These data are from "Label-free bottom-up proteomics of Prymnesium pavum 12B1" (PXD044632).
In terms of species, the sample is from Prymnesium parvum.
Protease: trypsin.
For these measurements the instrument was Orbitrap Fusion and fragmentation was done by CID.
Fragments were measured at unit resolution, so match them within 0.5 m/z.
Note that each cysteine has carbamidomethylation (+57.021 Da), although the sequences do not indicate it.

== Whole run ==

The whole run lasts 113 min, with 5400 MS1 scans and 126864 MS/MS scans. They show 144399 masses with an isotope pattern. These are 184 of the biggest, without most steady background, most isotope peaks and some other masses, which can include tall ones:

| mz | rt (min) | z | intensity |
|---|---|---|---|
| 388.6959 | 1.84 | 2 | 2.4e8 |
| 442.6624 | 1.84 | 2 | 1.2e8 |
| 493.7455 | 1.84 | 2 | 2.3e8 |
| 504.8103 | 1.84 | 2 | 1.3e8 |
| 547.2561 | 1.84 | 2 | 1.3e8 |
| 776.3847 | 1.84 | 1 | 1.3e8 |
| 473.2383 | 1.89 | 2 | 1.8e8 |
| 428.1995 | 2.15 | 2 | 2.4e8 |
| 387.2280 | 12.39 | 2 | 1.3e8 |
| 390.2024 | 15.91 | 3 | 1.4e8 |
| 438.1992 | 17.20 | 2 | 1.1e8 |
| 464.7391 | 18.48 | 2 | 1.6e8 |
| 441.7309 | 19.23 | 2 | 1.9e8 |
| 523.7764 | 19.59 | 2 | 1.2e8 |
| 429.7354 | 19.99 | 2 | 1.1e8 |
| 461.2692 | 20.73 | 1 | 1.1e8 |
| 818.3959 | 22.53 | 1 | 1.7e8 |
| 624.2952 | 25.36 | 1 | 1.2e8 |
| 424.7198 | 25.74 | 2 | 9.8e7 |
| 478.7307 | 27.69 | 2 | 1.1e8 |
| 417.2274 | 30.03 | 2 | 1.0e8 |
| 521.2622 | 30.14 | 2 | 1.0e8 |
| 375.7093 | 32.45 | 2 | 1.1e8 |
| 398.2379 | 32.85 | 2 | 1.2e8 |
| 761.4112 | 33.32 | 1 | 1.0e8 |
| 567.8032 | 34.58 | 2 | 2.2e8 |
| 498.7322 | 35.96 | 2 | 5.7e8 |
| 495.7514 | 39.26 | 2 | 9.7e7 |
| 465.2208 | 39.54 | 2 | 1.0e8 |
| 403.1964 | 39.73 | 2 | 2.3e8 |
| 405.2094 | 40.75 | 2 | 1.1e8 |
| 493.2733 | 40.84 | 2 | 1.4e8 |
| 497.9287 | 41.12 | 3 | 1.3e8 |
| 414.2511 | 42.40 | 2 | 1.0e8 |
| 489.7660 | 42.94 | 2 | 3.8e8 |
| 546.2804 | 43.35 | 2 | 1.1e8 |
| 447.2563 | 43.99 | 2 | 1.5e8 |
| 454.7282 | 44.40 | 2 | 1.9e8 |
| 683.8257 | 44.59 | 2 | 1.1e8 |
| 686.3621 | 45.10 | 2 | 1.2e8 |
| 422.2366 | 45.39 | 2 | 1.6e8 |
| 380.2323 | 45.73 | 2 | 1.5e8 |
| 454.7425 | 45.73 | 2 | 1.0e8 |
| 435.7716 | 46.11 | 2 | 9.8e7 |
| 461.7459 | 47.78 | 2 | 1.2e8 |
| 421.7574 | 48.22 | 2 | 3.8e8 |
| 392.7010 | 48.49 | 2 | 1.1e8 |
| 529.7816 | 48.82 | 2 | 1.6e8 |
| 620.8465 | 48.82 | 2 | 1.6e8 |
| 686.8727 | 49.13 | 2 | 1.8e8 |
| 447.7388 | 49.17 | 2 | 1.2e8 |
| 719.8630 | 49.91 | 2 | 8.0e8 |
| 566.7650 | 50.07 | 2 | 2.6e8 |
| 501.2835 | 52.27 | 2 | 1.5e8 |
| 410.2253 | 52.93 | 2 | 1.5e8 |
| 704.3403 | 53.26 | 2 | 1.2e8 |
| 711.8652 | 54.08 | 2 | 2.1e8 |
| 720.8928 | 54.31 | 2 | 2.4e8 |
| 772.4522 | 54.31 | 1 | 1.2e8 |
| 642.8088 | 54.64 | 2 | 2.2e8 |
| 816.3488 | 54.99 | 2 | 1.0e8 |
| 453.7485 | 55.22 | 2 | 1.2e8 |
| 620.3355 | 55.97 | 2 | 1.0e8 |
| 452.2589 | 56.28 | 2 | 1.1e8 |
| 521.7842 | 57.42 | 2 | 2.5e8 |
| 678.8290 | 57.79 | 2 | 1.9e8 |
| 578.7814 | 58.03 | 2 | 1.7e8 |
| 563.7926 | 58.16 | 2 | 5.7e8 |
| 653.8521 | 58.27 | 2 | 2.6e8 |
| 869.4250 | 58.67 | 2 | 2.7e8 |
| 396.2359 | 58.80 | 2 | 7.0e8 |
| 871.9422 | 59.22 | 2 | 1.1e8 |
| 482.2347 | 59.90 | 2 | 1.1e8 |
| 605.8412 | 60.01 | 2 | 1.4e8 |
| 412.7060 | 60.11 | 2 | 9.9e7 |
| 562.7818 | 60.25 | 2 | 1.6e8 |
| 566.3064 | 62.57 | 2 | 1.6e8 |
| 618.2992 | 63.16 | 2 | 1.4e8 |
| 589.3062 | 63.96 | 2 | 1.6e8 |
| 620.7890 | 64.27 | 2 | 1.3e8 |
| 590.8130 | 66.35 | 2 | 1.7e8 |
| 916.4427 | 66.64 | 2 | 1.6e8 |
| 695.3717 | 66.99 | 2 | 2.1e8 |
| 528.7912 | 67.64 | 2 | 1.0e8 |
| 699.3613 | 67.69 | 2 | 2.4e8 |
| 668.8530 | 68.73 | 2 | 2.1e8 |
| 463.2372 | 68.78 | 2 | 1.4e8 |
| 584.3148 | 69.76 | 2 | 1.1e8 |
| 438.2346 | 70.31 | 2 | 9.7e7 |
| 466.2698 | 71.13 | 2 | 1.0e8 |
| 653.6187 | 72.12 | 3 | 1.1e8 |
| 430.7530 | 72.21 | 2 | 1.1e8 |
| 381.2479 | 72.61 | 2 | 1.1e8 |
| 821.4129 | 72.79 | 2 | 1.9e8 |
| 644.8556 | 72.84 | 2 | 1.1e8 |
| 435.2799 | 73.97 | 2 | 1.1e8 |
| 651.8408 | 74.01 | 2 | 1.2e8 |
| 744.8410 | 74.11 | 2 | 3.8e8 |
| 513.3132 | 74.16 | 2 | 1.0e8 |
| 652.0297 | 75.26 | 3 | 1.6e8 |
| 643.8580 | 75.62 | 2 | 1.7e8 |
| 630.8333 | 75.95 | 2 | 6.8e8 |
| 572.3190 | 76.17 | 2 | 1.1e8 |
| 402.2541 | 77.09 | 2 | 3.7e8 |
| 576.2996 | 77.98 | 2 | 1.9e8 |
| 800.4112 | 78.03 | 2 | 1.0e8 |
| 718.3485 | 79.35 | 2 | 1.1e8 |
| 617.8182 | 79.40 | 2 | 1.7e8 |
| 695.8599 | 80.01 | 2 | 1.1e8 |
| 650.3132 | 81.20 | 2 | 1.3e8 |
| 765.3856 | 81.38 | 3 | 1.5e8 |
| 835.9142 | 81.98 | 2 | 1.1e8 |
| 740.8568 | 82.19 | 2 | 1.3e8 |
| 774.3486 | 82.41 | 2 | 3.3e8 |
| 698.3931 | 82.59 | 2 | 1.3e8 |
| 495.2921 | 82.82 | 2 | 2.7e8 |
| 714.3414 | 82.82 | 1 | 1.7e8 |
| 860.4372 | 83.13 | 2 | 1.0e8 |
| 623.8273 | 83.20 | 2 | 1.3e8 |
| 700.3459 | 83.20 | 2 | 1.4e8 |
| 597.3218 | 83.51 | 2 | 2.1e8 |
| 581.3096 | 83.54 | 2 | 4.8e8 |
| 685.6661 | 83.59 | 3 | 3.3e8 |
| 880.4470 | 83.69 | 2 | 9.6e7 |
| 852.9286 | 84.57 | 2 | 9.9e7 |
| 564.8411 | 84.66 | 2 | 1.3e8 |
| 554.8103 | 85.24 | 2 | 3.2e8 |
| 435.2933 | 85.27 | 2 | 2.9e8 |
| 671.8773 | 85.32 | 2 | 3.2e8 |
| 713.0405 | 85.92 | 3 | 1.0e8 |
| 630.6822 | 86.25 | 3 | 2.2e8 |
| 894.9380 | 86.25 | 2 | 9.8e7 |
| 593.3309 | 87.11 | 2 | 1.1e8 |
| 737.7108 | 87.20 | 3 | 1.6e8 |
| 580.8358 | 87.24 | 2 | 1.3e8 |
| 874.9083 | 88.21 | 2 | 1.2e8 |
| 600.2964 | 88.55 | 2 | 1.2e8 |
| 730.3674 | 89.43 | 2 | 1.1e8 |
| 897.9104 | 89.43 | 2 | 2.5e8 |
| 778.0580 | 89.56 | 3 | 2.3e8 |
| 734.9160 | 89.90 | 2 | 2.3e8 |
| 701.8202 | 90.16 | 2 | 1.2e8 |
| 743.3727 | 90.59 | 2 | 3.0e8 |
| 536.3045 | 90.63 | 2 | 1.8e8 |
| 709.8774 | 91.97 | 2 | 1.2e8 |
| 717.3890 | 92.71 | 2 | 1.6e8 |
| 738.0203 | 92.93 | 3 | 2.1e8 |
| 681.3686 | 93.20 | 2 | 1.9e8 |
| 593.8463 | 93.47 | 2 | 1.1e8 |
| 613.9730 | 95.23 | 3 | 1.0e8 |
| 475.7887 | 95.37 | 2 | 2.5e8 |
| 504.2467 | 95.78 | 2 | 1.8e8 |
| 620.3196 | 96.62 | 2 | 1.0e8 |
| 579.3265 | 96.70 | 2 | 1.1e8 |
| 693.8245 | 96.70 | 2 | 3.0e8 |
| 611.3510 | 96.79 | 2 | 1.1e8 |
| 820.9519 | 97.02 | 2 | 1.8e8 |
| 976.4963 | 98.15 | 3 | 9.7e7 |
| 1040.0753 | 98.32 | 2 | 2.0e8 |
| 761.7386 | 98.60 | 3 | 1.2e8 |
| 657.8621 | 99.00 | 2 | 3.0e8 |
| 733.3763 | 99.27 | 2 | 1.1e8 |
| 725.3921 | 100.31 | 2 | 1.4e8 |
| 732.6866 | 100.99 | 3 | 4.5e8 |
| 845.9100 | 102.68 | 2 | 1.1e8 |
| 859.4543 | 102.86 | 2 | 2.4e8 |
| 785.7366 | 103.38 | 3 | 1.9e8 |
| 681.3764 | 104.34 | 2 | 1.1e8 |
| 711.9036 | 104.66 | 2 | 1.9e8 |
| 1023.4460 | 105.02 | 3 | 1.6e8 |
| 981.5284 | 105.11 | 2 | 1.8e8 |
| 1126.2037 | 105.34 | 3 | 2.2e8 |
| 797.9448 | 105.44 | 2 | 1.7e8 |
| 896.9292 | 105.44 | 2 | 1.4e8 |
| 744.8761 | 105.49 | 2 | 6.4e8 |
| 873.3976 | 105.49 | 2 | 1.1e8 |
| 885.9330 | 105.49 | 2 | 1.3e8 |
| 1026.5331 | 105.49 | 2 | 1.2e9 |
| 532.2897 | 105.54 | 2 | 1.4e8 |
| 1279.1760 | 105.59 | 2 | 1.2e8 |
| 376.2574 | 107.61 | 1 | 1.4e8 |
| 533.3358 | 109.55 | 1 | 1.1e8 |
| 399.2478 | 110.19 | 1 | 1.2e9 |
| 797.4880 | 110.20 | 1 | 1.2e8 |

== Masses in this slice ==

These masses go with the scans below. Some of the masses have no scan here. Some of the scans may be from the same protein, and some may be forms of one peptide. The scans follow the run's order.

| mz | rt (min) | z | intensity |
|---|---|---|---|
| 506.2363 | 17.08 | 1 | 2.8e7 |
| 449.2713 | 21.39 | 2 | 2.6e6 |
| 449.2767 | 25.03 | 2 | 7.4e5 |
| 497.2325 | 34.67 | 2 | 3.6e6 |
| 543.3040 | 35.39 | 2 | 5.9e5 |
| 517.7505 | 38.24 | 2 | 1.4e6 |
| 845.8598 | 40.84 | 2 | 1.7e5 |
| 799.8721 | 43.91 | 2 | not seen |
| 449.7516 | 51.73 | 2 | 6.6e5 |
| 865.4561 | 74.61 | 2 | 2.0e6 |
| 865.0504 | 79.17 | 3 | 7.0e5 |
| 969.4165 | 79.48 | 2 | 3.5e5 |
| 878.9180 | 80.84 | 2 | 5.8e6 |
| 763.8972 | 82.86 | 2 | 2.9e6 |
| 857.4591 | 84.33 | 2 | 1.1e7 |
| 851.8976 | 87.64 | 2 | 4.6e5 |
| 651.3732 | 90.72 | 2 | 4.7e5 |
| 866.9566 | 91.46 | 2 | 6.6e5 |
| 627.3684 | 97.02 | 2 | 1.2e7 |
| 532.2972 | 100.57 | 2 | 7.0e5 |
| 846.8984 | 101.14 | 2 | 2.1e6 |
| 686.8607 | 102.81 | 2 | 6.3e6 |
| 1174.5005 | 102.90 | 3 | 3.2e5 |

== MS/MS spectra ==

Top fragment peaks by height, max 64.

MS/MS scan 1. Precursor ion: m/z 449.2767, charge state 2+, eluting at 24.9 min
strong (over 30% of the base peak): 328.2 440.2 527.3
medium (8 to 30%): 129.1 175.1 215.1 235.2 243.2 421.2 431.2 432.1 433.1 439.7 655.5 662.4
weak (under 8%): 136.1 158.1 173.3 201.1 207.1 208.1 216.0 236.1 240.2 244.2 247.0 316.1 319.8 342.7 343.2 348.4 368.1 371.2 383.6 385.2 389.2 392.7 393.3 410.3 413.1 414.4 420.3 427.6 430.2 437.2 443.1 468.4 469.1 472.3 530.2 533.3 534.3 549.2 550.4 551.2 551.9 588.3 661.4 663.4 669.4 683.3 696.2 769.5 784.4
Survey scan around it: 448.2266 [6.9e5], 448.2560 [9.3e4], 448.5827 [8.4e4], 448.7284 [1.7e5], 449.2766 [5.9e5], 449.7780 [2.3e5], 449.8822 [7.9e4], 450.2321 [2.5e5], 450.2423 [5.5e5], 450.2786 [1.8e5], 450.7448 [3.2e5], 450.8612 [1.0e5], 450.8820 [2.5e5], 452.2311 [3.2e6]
Proposed sequence: IEKPAALR
ID confidence: 95%
Peak labels: 527.3 = y5, 440.2 = parent-H2O++, 328.2 = y6++, 655.5 = y6, 243.2 = b2, 215.1 = a2, 175.1 = y1, 158.1 = y1-NH3, 371.2 = b3, 430.2 = y4, 784.4 = y7, 468.4 = b4, 343.2 = a3

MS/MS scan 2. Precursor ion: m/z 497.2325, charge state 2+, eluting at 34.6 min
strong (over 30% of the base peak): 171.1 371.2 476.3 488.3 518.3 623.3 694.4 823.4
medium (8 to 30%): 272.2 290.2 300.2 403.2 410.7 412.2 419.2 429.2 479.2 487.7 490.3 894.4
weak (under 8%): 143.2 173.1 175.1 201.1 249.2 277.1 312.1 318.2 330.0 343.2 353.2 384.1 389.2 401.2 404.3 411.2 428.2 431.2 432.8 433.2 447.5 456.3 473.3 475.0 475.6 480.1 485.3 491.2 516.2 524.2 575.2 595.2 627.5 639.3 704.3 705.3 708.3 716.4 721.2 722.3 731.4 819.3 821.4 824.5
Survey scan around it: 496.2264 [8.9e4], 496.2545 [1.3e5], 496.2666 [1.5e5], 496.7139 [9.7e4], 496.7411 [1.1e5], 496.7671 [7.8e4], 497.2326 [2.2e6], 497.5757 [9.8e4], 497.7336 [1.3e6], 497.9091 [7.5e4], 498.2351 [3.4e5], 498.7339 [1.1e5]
Proposed sequence: VAEAFGEDR
ID confidence: 99%
Peak labels: 476.3 = y4, 623.3 = y5, 823.4 = y7, 694.4 = y6, 371.2 = b4, 488.3 = parent-H2O++, 518.3 = b5, 171.1 = b2, 300.2 = b3, 272.2 = a3 or y2-H2O, 412.2 = y7++, 419.2 = y3, 290.2 = y2, 894.4 = y8, 490.3 = a5, 403.2 = y7-H2O++, 704.3 = b7, 575.2 = b6, 343.2 = a4, 143.2 = a2, 175.1 = y1, 312.1 = y5++, 824.5 = y7 iso1, 819.3 = b8, 401.2 = y3-H2O, 353.2 = b4-H2O

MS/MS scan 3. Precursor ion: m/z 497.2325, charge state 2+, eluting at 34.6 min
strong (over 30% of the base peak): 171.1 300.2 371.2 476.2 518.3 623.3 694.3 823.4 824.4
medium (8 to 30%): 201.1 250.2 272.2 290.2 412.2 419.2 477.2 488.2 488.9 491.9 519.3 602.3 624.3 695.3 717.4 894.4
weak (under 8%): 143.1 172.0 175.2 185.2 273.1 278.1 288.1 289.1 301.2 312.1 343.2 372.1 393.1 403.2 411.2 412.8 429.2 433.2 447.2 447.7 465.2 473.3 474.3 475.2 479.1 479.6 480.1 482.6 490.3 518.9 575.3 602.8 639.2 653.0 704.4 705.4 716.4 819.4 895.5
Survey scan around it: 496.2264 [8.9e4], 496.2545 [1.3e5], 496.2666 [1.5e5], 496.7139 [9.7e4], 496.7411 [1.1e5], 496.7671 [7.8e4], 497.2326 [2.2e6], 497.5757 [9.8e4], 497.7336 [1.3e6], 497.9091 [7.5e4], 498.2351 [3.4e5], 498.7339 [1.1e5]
The same precursor as scan 2 and at about the same time. Recurring here: scan 2's y3, y4, y5, y5++, y6, y7, y7++ and y8.
Proposed sequence: VAEAFGEDR
ID confidence: 99%
Peak labels: 476.2 = y4, 623.3 = y5, 823.4 = y7, 694.3 = y6, 371.2 = b4, 171.1 = b2, 518.3 = b5, 824.4 = y7 iso1, 300.2 = b3, 488.2 = parent-H2O++, 624.3 = y5 iso1, 412.2 = y7++, 695.3 = y6 iso1, 477.2 = y4 iso1, 290.2 = y2, 419.2 = y3, 272.2 = a3 or y2-H2O, 894.4 = y8, 490.3 = a5, 372.1 = b4 iso1, 143.1 = a2, 704.4 = b7, 575.3 = b6, 819.4 = b8, 895.5 = y8 iso1, 175.2 = y1, 312.1 = y5++, 447.7 = y8++

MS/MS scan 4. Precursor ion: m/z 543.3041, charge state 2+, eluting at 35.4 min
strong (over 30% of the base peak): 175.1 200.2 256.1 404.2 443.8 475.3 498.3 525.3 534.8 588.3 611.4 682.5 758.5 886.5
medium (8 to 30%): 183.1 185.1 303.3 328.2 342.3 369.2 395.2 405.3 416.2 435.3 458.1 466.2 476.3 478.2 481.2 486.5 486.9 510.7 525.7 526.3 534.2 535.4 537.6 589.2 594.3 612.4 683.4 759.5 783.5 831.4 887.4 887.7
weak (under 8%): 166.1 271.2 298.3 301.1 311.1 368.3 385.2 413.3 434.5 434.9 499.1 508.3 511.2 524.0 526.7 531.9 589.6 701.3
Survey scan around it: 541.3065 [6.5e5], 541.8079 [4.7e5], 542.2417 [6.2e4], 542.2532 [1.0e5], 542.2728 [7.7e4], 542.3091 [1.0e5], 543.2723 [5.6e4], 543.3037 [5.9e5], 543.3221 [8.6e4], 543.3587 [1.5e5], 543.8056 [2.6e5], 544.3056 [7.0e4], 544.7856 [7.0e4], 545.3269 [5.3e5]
Proposed sequence: AQQGLLATQR
ID confidence: 99%
Peak labels: 886.5 = y8, 475.3 = y4, 534.8 = parent-H2O++, 404.2 = y3, 758.5 = y7, 588.3 = y5, 443.8 = y8++, 200.2 = b2, 611.4 = b6, 498.3 = b5, 682.5 = b7, 175.1 = y1, 328.2 = b3, 887.4 = y8 iso1, 759.5 = y7 iso1, 476.3 = y4 iso1, 594.3 = b6-NH3, 303.3 = y2, 183.1 = b2-NH3, 612.4 = b6 iso1, 589.2 = y5 iso1, 783.5 = b8, 481.2 = b5-NH3, 405.3 = y3 iso1, 311.1 = b3-NH3, 701.3 = y6, 385.2 = b4, 499.1 = b5 iso1, 368.3 = b4-NH3, 434.9 = y8-H2O++

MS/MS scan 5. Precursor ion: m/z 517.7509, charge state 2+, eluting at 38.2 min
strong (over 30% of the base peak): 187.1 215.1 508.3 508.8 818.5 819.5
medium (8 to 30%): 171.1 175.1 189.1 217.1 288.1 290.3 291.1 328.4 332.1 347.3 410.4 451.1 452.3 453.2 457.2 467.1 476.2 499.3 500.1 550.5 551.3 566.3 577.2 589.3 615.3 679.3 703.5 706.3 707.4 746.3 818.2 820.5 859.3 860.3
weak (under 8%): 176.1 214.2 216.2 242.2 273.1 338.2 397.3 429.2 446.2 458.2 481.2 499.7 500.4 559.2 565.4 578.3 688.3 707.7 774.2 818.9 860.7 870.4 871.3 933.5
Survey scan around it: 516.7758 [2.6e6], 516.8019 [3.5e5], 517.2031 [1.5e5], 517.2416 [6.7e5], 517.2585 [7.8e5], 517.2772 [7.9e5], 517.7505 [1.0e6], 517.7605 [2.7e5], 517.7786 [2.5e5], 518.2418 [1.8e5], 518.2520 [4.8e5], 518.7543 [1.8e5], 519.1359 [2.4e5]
Proposed sequence: TDDNIESIK
ID confidence: 99%
Peak labels: 508.3 = parent-H2O++, 818.5 = y7, 476.2 = y4, 217.1 = b2, 347.3 = y3, 589.3 = y5, 467.1 = y8++, 703.5 = y6, 332.1 = b3, 189.1 = a2, 446.2 = b4, 559.2 = b5, 242.2 = y2-H2O, 871.3 = b8-NH3, 688.3 = b6, 870.4 = b8-H2O, 429.2 = b4-NH3, 933.5 = y8

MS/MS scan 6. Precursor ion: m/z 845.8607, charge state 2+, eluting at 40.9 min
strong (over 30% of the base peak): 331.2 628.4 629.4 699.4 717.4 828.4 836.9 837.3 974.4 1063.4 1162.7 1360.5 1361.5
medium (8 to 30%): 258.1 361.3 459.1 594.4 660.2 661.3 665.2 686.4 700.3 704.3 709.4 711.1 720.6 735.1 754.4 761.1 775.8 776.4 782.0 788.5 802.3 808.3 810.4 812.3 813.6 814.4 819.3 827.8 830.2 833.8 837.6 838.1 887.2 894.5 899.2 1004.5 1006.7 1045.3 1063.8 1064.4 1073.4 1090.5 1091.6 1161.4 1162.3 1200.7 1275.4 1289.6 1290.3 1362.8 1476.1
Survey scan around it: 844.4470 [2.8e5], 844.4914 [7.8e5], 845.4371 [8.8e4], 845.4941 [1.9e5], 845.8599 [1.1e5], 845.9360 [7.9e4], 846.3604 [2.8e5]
Proposed sequence: DAAADSSVCDAPEAPSK
ID confidence: 99%
Peak labels: 628.4 = y6, 836.9 = parent-H2O++, 974.4 = y9, 699.4 = y7, 1063.4 = b11, 1361.5 = b14 iso1, 1360.5 = b14, 717.4 = b8, 331.2 = y3, 629.4 = y6 iso1, 814.4 = y8, 1289.6 = b13, 1073.4 = y10, 1362.8 = y13, 788.5 = y16++, 1045.3 = b11-H2O, 258.1 = b3, 700.3 = y7 iso1

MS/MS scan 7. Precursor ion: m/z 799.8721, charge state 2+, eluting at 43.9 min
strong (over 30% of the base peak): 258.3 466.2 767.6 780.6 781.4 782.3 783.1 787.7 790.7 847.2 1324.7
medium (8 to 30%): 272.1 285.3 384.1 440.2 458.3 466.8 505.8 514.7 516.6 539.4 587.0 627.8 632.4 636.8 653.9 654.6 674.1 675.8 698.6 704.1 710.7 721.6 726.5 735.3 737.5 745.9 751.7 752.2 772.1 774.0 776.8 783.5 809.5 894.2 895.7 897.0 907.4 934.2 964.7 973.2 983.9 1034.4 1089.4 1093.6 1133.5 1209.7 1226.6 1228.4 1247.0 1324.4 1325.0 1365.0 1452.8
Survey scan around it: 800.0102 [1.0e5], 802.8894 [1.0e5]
Proposed sequence: VAEAFGEDRYADQK
ID confidence: 90%
Peak labels: 1324.7 = b12, 258.3 = y2-NH3, 790.7 = parent-H2O++, 780.6 = y6, 1209.7 = b11, 1452.8 = b13, 272.1 = a3, 895.7 = y7

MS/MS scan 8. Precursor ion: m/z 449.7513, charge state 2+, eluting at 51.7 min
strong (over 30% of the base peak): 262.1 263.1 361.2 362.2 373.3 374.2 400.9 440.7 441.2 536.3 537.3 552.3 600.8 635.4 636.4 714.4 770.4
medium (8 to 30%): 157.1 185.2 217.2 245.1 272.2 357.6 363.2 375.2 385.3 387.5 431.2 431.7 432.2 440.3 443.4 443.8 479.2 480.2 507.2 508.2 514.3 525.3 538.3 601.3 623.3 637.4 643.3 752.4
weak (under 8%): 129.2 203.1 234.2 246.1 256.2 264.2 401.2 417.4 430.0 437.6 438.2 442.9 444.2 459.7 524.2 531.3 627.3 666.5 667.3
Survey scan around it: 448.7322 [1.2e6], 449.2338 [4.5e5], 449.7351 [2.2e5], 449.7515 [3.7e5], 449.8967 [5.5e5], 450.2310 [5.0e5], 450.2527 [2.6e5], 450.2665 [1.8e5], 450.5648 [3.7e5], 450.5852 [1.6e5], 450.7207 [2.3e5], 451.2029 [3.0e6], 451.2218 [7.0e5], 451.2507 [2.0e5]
Proposed sequence: ALAEELPR
ID confidence: 55%
Peak labels: 440.7 = parent-H2O++, 714.4 = y6, 185.2 = b2, 385.3 = y3 or b4, 157.1 = a2 or y1-H2O, 514.3 = y4 or b5, 643.3 = y5, 357.6 = y6++, 272.2 = y2, 256.2 = b3, 627.3 = b6

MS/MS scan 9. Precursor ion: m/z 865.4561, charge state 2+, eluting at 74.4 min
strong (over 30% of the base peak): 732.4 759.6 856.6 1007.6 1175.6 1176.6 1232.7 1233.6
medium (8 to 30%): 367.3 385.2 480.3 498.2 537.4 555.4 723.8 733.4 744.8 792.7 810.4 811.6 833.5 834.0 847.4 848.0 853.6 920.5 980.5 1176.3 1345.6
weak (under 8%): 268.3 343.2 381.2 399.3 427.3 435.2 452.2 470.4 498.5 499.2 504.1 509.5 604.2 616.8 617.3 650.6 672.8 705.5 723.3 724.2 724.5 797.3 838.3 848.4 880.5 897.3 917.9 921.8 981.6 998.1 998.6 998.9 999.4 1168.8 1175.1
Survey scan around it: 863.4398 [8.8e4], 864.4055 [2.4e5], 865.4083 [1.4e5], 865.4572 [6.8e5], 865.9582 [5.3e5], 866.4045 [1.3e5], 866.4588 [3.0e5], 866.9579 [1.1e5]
Proposed sequence: IVATLGPASSTPEM[Oxidation]LAR
ID confidence: 99%
Peak labels: 1175.6 = y11, 1232.7 = y12, 856.6 = parent-H2O++, 1233.6 = y12 iso1, 732.4 = y6, 759.6 = y15++, 1007.6 = y9, 537.4 = b6-H2O, 833.5 = y7, 920.5 = y8, 733.4 = y6 iso1, 723.8 = y14++, 480.3 = b5-H2O, 555.4 = b6, 498.2 = b5, 1345.6 = y13, 810.4 = b9, 792.7 = b9-H2O, 367.3 = b4-H2O, 385.2 = b4, 616.8 = y12++, 705.5 = b8-H2O, 998.6 = b11, 470.4 = a5, 880.5 = b10-NH3

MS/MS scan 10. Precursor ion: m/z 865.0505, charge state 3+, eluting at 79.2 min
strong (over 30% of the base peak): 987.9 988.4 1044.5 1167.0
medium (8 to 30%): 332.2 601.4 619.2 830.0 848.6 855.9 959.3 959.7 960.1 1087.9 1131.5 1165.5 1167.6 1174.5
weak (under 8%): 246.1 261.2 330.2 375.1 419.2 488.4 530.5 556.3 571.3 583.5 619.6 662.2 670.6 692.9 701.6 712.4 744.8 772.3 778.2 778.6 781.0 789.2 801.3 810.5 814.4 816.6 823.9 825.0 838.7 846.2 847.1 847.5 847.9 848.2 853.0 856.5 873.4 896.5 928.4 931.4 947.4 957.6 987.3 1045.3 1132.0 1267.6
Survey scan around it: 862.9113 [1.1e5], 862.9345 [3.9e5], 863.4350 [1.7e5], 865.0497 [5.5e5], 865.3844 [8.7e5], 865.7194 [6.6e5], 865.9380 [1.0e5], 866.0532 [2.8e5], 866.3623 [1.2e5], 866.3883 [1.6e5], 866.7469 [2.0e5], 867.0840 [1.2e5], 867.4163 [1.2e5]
Proposed sequence: FLASSIGGDVCYGEGSYHSSTGDVK
ID confidence: 99%
Peak labels: 987.9 = y19++, 1167.0 = y23++, 1044.5 = y20++, 959.3 = y18++, 1131.5 = y22++, 848.6 = b9, 601.4 = b6-H2O, 1087.9 = y21++, 619.2 = b6, 1174.5 = b23++, 332.2 = b3, 1165.5 = b23-H2O++, 261.2 = b2, 823.9 = y15++, 419.2 = b4, 246.1 = y2, 947.4 = b10

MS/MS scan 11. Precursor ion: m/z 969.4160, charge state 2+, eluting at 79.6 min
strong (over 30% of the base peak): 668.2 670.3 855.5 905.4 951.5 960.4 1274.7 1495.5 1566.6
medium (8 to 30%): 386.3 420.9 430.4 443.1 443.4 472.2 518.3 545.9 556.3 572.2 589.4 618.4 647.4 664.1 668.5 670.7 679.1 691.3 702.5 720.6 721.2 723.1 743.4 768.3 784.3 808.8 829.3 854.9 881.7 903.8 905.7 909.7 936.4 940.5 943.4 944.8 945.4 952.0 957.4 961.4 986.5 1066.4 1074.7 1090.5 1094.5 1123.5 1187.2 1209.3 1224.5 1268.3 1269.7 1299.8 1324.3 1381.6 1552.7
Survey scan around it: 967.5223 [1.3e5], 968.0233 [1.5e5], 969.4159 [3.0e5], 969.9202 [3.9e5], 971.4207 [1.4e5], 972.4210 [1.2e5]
Proposed sequence: QGWYECQMGQGGLGPGGR
ID confidence: 99%
Peak labels: 960.4 = parent-H2O++, 905.4 = y17++, 670.3 = y8, 1274.7 = y13, 1495.5 = b13, 855.5 = y10, 1566.6 = y15, 443.4 = y5, 386.3 = y4, 1268.3 = b10, 986.5 = y11, 518.3 = b4-NH3, 1066.4 = b8-NH3, 664.1 = b5, 702.5 = y14++, 1123.5 = b9-NH3, 556.3 = y6, 1552.7 = b14

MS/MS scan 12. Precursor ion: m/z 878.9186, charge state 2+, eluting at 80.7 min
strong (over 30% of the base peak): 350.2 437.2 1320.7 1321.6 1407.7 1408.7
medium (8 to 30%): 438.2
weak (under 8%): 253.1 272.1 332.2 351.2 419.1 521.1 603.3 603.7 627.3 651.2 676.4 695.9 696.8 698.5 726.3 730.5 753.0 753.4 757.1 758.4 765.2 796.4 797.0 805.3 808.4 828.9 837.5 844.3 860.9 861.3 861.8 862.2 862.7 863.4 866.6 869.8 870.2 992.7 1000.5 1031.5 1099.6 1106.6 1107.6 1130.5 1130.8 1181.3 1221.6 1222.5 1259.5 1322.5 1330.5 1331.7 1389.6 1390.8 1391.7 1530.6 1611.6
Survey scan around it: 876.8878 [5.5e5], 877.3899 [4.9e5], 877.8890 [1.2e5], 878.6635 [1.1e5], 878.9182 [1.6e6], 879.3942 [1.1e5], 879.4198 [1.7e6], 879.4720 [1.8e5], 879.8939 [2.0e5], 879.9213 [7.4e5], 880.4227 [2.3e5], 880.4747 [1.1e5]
Proposed sequence: IIAEAEVHENDVSPSF
ID confidence: 99%
Peak labels: 1320.7 = b12, 1407.7 = b13, 437.2 = y4, 350.2 = y3, 1321.6 = b12 iso1, 1408.7 = b13 iso1, 438.2 = y4 iso1, 1389.6 = b13-H2O, 1221.6 = b11, 351.2 = y3 iso1, 1031.5 = y9, 726.3 = b7, 869.8 = parent-H2O++, 253.1 = y2, 419.1 = y4-H2O, 1106.6 = b10, 651.2 = y6, 332.2 = y3-H2O, 753.0 = b14++, 1107.6 = b10 iso1, 1222.5 = b11 iso1

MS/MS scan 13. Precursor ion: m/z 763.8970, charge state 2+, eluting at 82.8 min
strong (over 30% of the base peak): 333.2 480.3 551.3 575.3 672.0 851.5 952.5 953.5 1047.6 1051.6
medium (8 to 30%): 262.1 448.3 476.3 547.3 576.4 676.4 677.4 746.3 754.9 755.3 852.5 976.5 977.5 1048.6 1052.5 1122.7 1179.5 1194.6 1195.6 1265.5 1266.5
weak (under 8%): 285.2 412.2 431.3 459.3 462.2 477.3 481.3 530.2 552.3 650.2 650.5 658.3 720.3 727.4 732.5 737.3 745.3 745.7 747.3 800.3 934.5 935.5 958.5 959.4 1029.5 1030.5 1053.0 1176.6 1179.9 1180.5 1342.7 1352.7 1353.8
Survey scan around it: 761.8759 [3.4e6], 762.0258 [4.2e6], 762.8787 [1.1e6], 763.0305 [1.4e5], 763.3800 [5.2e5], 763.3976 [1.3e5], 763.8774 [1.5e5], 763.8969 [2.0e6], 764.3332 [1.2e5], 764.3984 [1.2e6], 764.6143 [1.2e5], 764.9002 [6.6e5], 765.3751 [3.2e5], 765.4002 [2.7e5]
Proposed sequence: ALYGAVTSNVAFASR
ID confidence: 99%
Peak labels: 952.5 = y9, 480.3 = y4, 575.3 = b6, 551.3 = y5, 1051.6 = y10, 851.5 = y8, 333.2 = y3, 672.0 = y13++, 953.5 = y9 iso1, 1047.6 = b11, 676.4 = b7, 476.3 = b5, 976.5 = b10, 1194.6 = b12, 754.9 = parent-H2O++, 746.3 = y7-H2O or b8-NH3, 1052.5 = y10 iso1, 547.3 = a6, 1048.6 = b11 iso1, 852.5 = y8 iso1, 1265.5 = b13, 262.1 = y2, 677.4 = b7 iso1, 1266.5 = b13 iso1, 977.5 = b10 iso1, 576.4 = b6 iso1, 1195.6 = b12 iso1, 1122.7 = y11, 448.3 = a5, 658.3 = b7-H2O, 745.3 = b8-H2O, 1029.5 = b11-H2O, 1352.7 = b14, 552.3 = y5 iso1, 481.3 = y4 iso1, 1176.6 = b12-H2O, 477.3 = b5 iso1, 959.4 = b10-NH3, 650.5 = y6, 935.5 = y9-NH3, 958.5 = b10-H2O, 1353.8 = b14 iso1, 459.3 = b5-NH3, 934.5 = y9-H2O, 462.2 = y4-H2O, 1342.7 = y13

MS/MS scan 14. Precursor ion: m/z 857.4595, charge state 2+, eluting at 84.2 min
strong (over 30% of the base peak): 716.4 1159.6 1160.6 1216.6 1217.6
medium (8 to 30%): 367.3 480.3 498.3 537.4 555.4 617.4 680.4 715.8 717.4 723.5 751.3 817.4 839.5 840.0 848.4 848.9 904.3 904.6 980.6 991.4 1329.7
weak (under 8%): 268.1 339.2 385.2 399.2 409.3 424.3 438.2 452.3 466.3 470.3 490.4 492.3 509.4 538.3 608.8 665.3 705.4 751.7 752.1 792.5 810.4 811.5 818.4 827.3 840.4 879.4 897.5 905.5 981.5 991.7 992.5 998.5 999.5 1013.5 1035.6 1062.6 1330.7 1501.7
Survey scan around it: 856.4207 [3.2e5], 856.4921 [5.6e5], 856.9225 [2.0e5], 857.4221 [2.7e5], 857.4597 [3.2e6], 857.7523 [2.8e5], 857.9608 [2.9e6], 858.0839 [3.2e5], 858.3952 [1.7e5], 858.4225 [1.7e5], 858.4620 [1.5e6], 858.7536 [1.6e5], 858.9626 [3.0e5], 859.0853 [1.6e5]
Against scan 9, the neutral mass is about 15.99 Da lighter. Recurring here: scan 9's b4, b5, b6, b9 and b11. Shifted by that mass: scan 9's y6 to 716.4, y7 to 817.4, y8 to 904.3, y9 to 991.4, y11 to 1159.6.
Proposed sequence: IVATLGPASSTPEMLAR
ID confidence: 99%
Peak labels: 1216.6 = y12, 1159.6 = y11, 1217.6 = y12 iso1, 1160.6 = y11 iso1, 716.4 = y6, 537.4 = b6-H2O, 498.3 = b5, 848.4 = parent-H2O++, 1329.7 = y13, 904.3 = y8, 480.3 = b5-H2O, 555.4 = b6, 817.4 = y7, 751.3 = y15++, 715.8 = y14++, 367.3 = b4-H2O, 717.4 = y6 iso1, 991.4 = y9, 980.6 = b11-H2O, 723.5 = b8, 792.5 = b9-H2O, 385.2 = b4, 810.4 = b9, 998.5 = b11, 818.4 = y7 iso1, 470.3 = a5, 705.4 = b8-H2O, 1330.7 = y13 iso1, 879.4 = b10-H2O, 608.8 = y12++, 897.5 = b10, 490.4 = y4, 1062.6 = y10, 665.3 = y13++, 999.5 = b11 iso1, 1501.7 = y15, 811.5 = b9 iso1

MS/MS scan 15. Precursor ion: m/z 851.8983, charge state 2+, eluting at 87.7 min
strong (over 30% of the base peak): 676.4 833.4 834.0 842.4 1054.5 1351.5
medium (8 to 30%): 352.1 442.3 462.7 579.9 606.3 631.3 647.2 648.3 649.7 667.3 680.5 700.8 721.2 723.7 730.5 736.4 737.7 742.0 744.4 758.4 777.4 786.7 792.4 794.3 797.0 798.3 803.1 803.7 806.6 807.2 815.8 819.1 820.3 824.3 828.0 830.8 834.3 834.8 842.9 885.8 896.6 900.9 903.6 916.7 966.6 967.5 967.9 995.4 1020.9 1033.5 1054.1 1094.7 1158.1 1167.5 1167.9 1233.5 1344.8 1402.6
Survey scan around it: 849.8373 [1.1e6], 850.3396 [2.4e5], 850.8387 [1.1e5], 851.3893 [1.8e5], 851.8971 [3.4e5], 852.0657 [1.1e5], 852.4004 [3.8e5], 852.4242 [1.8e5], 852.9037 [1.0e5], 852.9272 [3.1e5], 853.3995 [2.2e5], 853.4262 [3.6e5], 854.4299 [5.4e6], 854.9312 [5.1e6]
Proposed sequence: YGMPSISATDQEYLK
ID confidence: 99%
Peak labels: 676.4 = y12++, 1054.5 = y9, 1351.5 = y12, 967.5 = y8, 842.9 = parent-H2O++, 736.4 = b7, 631.3 = b6-H2O, 807.2 = b8, 896.6 = y7, 742.0 = y13++, 1167.5 = y10, 777.4 = y6-H2O, 352.1 = b3, 680.5 = y5

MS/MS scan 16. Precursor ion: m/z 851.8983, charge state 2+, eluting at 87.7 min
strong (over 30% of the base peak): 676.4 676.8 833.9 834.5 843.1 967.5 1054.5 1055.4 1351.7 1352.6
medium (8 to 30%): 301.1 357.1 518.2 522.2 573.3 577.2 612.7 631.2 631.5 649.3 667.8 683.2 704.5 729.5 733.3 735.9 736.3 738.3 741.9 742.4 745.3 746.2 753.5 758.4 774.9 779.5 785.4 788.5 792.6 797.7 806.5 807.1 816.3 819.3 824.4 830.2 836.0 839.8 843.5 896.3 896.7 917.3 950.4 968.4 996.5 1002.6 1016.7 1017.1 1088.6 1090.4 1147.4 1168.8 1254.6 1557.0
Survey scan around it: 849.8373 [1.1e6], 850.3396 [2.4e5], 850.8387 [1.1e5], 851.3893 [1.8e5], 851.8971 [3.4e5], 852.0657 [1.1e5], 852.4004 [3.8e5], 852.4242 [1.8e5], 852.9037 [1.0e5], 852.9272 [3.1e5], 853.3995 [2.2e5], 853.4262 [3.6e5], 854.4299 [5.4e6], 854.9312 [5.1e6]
Same precursor as scan 15 and at about the same time. Shared peaks include scan 15's b7, y7, y8, y9, y12, y12++ and y13++.
Proposed sequence: YGMPSISATDQEYLK
ID confidence: 99%
Peak labels: 676.4 = y12++, 1054.5 = y9, 1351.7 = y12, 843.1 = parent-H2O++, 1352.6 = y12 iso1, 967.5 = y8, 1055.4 = y9 iso1, 649.3 = b6, 741.9 = y13++, 736.3 = b7, 896.3 = y7, 1254.6 = y11, 968.4 = y8 iso1, 631.2 = b6-H2O, 518.2 = b5-H2O

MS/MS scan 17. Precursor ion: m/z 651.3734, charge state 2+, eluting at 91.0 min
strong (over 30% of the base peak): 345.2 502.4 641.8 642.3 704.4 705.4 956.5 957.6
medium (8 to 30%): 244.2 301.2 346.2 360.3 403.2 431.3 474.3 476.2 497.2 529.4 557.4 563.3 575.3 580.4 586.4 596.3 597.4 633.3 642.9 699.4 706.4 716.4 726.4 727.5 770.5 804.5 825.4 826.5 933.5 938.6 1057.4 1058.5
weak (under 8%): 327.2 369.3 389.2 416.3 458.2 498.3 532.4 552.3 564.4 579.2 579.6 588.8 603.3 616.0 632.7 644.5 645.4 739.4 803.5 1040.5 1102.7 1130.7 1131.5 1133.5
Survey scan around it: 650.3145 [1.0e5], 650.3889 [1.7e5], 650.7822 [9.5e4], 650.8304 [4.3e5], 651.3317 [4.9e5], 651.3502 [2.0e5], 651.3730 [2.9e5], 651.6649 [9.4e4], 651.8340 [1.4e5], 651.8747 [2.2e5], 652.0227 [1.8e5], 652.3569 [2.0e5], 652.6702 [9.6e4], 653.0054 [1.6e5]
Proposed sequence: APSLYAIGALTPK
ID confidence: 99%
Peak labels: 345.2 = y3, 642.3 = parent-H2O++, 1058.5 = b11, 244.2 = y2, 933.5 = y9, 586.4 = y6, 575.3 = a6, 770.5 = y8, 699.4 = y7, 529.4 = y5, 716.4 = b7, 458.2 = y4, 603.3 = b6, 1040.5 = b11-H2O, 616.0 = y12++, 327.2 = y3-H2O, 532.4 = b5, 369.3 = b4, 1133.5 = y11

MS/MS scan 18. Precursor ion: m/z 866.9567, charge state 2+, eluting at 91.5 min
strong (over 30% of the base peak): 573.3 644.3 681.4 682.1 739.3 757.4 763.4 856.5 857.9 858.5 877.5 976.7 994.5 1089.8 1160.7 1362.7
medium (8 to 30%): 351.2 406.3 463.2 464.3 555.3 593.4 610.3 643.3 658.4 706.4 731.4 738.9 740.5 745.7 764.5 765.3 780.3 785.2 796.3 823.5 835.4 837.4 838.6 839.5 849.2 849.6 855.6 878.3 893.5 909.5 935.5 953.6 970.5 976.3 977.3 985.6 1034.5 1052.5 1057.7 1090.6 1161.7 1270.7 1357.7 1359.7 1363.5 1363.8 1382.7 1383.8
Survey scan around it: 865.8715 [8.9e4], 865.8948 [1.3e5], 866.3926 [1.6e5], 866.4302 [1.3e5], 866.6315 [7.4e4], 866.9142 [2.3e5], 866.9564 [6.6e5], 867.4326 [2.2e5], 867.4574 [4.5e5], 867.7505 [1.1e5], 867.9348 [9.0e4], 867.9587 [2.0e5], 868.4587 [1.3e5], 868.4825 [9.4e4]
Proposed sequence: TTEQIALVNGLEIGM[Oxidation]K
ID confidence: 99%
Peak labels: 877.5 = y8, 857.9 = parent-H2O++, 856.5 = b8, 1160.7 = y11, 976.7 = y9, 1089.8 = y10, 763.4 = y7, 757.4 = b7, 739.3 = b7-H2O, 573.3 = b5, 644.3 = b6, 351.2 = y3, 593.4 = y5, 464.3 = y4, 878.3 = y8 iso1, 1382.7 = b13, 764.5 = y7 iso1, 1161.7 = y11 iso1, 970.5 = b9, 555.3 = b5-H2O, 953.6 = b9-NH3, 706.4 = y6, 1090.6 = y10 iso1

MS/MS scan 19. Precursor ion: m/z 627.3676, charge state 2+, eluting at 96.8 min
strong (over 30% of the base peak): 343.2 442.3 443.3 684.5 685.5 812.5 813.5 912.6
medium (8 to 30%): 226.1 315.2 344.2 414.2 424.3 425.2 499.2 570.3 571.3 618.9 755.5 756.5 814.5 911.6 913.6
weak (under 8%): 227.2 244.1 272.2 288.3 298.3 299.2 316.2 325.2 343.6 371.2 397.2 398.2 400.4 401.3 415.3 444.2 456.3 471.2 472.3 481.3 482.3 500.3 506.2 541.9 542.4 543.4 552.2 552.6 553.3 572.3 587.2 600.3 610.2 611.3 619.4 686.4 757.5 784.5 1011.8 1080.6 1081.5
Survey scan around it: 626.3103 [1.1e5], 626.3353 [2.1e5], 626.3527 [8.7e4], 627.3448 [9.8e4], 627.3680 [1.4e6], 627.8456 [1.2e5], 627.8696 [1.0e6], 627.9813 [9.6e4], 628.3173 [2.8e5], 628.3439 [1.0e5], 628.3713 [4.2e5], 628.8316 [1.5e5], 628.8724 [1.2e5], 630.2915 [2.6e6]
Proposed sequence: ATAVVGAPWLLR
ID confidence: 99%
Peak labels: 442.3 = b5, 812.5 = y7, 684.5 = y5, 343.2 = b4, 570.3 = b7, 911.6 = y8, 499.2 = b6, 755.5 = y6, 424.3 = b5-H2O, 315.2 = a4, 414.2 = a5, 226.1 = b3-H2O, 542.4 = a7, 481.3 = b6-H2O, 244.1 = b3, 288.3 = y2, 325.2 = b4-H2O, 401.3 = y3, 456.3 = y8++

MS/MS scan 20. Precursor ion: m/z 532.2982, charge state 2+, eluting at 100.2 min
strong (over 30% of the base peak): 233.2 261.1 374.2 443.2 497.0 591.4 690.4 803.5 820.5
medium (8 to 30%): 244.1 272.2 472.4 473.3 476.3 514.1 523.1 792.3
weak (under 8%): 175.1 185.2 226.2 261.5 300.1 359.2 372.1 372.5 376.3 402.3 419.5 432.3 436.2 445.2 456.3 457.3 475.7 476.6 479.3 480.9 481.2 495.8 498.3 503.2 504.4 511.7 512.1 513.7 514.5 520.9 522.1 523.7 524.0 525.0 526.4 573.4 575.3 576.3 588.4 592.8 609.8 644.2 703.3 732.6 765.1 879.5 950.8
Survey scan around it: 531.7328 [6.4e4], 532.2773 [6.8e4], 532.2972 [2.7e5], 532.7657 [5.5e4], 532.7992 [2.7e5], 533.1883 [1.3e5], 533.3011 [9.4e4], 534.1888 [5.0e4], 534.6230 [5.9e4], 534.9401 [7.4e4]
Proposed sequence: LFLVDGFPR
ID confidence: 99%
Peak labels: 803.5 = y7, 591.4 = y5, 261.1 = b2, 690.4 = y6, 233.2 = a2, 374.2 = b3, 473.3 = b4, 244.1 = b2-NH3, 476.3 = y4, 523.1 = parent-H2O++, 272.2 = y2, 792.3 = b7, 588.4 = b5, 175.1 = y1

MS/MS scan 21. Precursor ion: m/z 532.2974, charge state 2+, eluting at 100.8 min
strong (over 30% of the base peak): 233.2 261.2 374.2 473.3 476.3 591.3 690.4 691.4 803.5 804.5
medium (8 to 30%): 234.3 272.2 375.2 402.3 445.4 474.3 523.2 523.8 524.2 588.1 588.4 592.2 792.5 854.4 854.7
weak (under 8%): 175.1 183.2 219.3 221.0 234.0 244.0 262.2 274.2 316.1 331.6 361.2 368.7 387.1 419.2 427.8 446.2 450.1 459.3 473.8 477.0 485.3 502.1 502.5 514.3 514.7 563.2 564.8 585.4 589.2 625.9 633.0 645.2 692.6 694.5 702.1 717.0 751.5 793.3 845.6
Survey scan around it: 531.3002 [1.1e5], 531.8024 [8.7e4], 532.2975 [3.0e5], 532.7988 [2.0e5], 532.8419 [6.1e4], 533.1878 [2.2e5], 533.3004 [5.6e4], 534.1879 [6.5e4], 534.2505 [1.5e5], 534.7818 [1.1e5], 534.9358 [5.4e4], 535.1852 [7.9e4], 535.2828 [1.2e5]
The same precursor as scan 20. Recurring here: scan 20's b5, b7, y1, y2, y4, y5, y6 and y7.
Proposed sequence: LFLVDGFPR
ID confidence: 99%
Peak labels: 803.5 = y7, 261.2 = b2, 591.3 = y5, 690.4 = y6, 233.2 = a2, 374.2 = b3, 473.3 = b4, 804.5 = y7 iso1, 691.4 = y6 iso1, 476.3 = y4, 592.2 = y5 iso1, 272.2 = y2, 523.2 = parent-H2O++, 375.2 = b3 iso1, 588.4 = b5, 792.5 = b7, 445.4 = a4, 402.3 = y3-NH3 or y7++, 175.1 = y1, 459.3 = y4-NH3, 419.2 = y3

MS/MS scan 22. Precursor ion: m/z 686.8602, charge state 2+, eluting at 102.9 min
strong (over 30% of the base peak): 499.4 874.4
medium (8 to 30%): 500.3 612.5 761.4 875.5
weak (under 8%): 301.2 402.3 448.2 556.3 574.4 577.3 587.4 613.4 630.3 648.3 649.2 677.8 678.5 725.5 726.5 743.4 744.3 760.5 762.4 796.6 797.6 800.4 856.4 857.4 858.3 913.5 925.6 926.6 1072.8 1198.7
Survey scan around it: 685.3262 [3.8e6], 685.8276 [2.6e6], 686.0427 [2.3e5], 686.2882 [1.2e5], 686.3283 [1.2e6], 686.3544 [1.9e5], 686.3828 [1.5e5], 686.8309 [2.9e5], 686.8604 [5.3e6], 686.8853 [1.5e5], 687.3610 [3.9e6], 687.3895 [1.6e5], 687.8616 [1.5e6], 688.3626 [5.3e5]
Proposed sequence: DGQFEALIPNIR
ID confidence: 99%
Peak labels: 499.4 = y4, 874.4 = b8, 612.5 = y5, 875.5 = b8 iso1, 761.4 = b7, 500.3 = y4 iso1, 796.6 = y7, 725.5 = y6, 648.3 = b6, 857.4 = b8-NH3, 613.4 = y5 iso1, 762.4 = b7 iso1, 577.3 = b5, 856.4 = b8-H2O, 925.6 = y8, 797.6 = y7 iso1, 726.5 = y6 iso1, 402.3 = y3, 448.2 = b4, 926.6 = y8 iso1, 1198.7 = b11, 858.3 = b8-NH3 iso1, 649.2 = b6 iso1, 630.3 = b6-H2O

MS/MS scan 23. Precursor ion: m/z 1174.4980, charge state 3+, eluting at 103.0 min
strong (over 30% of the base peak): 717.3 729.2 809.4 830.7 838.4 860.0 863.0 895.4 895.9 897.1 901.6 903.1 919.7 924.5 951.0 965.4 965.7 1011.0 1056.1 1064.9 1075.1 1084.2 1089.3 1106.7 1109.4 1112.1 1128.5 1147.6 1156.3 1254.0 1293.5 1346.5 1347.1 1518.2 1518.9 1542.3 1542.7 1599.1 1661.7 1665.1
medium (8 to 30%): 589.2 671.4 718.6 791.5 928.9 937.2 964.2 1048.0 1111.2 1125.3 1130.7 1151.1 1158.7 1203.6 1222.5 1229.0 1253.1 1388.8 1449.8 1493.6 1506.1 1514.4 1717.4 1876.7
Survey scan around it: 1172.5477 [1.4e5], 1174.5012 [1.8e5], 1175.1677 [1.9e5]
Proposed sequence: not identified

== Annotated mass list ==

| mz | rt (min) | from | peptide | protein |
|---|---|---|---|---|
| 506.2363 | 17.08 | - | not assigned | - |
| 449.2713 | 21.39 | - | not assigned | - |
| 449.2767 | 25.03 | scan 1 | IEKPAALR | Pyruvate kinase (A0AB34JQV2) |
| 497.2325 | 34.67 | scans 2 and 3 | VAEAFGEDR | J domain-containing protein (A0AB34JWD4) |
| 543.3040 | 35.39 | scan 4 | AQQGLLATQR | Uncharacterized protein (A0AB34IMH9) |
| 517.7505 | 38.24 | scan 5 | TDDNIESIK | UMP-CMP kinase (A0AB34K0W9) |
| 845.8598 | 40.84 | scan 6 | DAAADSSVCDAPEAPSK | Uncharacterized protein (A0AB34IHY6) |
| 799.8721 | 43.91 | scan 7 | VAEAFGEDRYADQK | J domain-containing protein (A0AB34JWD4) |
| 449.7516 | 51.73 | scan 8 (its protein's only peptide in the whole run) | ALAEELPR (uncertain) | N-acetyltransferase domain-containing protein (A0AB34IIV3), if the peptide is right (rests on one peptide) |
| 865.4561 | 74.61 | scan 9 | IVATLGPASSTPEM[Oxidation]LAR | Pyruvate kinase (A0AB34JQV2) |
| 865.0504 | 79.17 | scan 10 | FLASSIGGDVCYGEGSYHSSTGDVK | Beta-glucosidase (A0AB34JPX0) |
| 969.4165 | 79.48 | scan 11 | QGWYECQMGQGGLGPGGR | Beta-glucosidase (A0AB34JPX0) |
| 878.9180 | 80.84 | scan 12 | IIAEAEVHENDVSPSF | Pyruvate kinase (A0AB34JQV2) |
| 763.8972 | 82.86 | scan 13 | ALYGAVTSNVAFASR | Sugar phosphate transporter domain-containing protein (A0AB34J576) |
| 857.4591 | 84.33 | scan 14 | IVATLGPASSTPEMLAR | Pyruvate kinase (A0AB34JQV2) |
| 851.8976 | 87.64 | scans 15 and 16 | YGMPSISATDQEYLK | Beta-glucosidase (A0AB34JPX0) |
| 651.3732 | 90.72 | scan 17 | APSLYAIGALTPK | Uncharacterized protein (A0AB34IMH9) |
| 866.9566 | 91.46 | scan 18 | TTEQIALVNGLEIGM[Oxidation]K | Pyruvate kinase (A0AB34JQV2) |
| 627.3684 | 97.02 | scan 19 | ATAVVGAPWLLR | Sugar phosphate transporter domain-containing protein (A0AB34J576) |
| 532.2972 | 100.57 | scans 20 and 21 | LFLVDGFPR | UMP-CMP kinase (A0AB34K0W9) |
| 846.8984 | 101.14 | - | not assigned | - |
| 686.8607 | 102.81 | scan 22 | DGQFEALIPNIR | Pyruvate kinase (A0AB34JQV2) |
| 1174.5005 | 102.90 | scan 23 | not assigned | - |

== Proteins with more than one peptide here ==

- Scans 1, 9, 12, 14, 18 and 22: 5 peptides of Pyruvate kinase (AB1Y20_019140, A0AB34JQV2). These scans cover residues 71-87, 105-116, 178-193, 296-303 and 406-421 of its 421 residues.
- Scans 2, 3 and 7: 2 peptides of J domain-containing protein (AB1Y20_019607, A0AB34JWD4). These scans cover residues 131-144 of its 280 residues.
- Scans 4 and 17: 2 peptides of Uncharacterized protein (AB1Y20_012828, A0AB34IMH9). These scans cover residues 343-355 and 368-377 of its 545 residues.
- Scans 5, 20 and 21: 2 peptides of UMP-CMP kinase (AB1Y20_009247, A0AB34K0W9). These scans cover residues 138-146 and 191-199 of its 253 residues.
- Scans 10, 11, 15 and 16: 3 peptides of Beta-glucosidase (AB1Y20_018712, A0AB34JPX0). These scans cover residues 225-242, 396-410 and 625-649 of its 703 residues.
- Scans 13 and 19: 2 peptides of Sugar phosphate transporter domain-containing protein (AB1Y20_005211, A0AB34J576). These scans cover residues 232-246 and 298-309 of its 386 residues.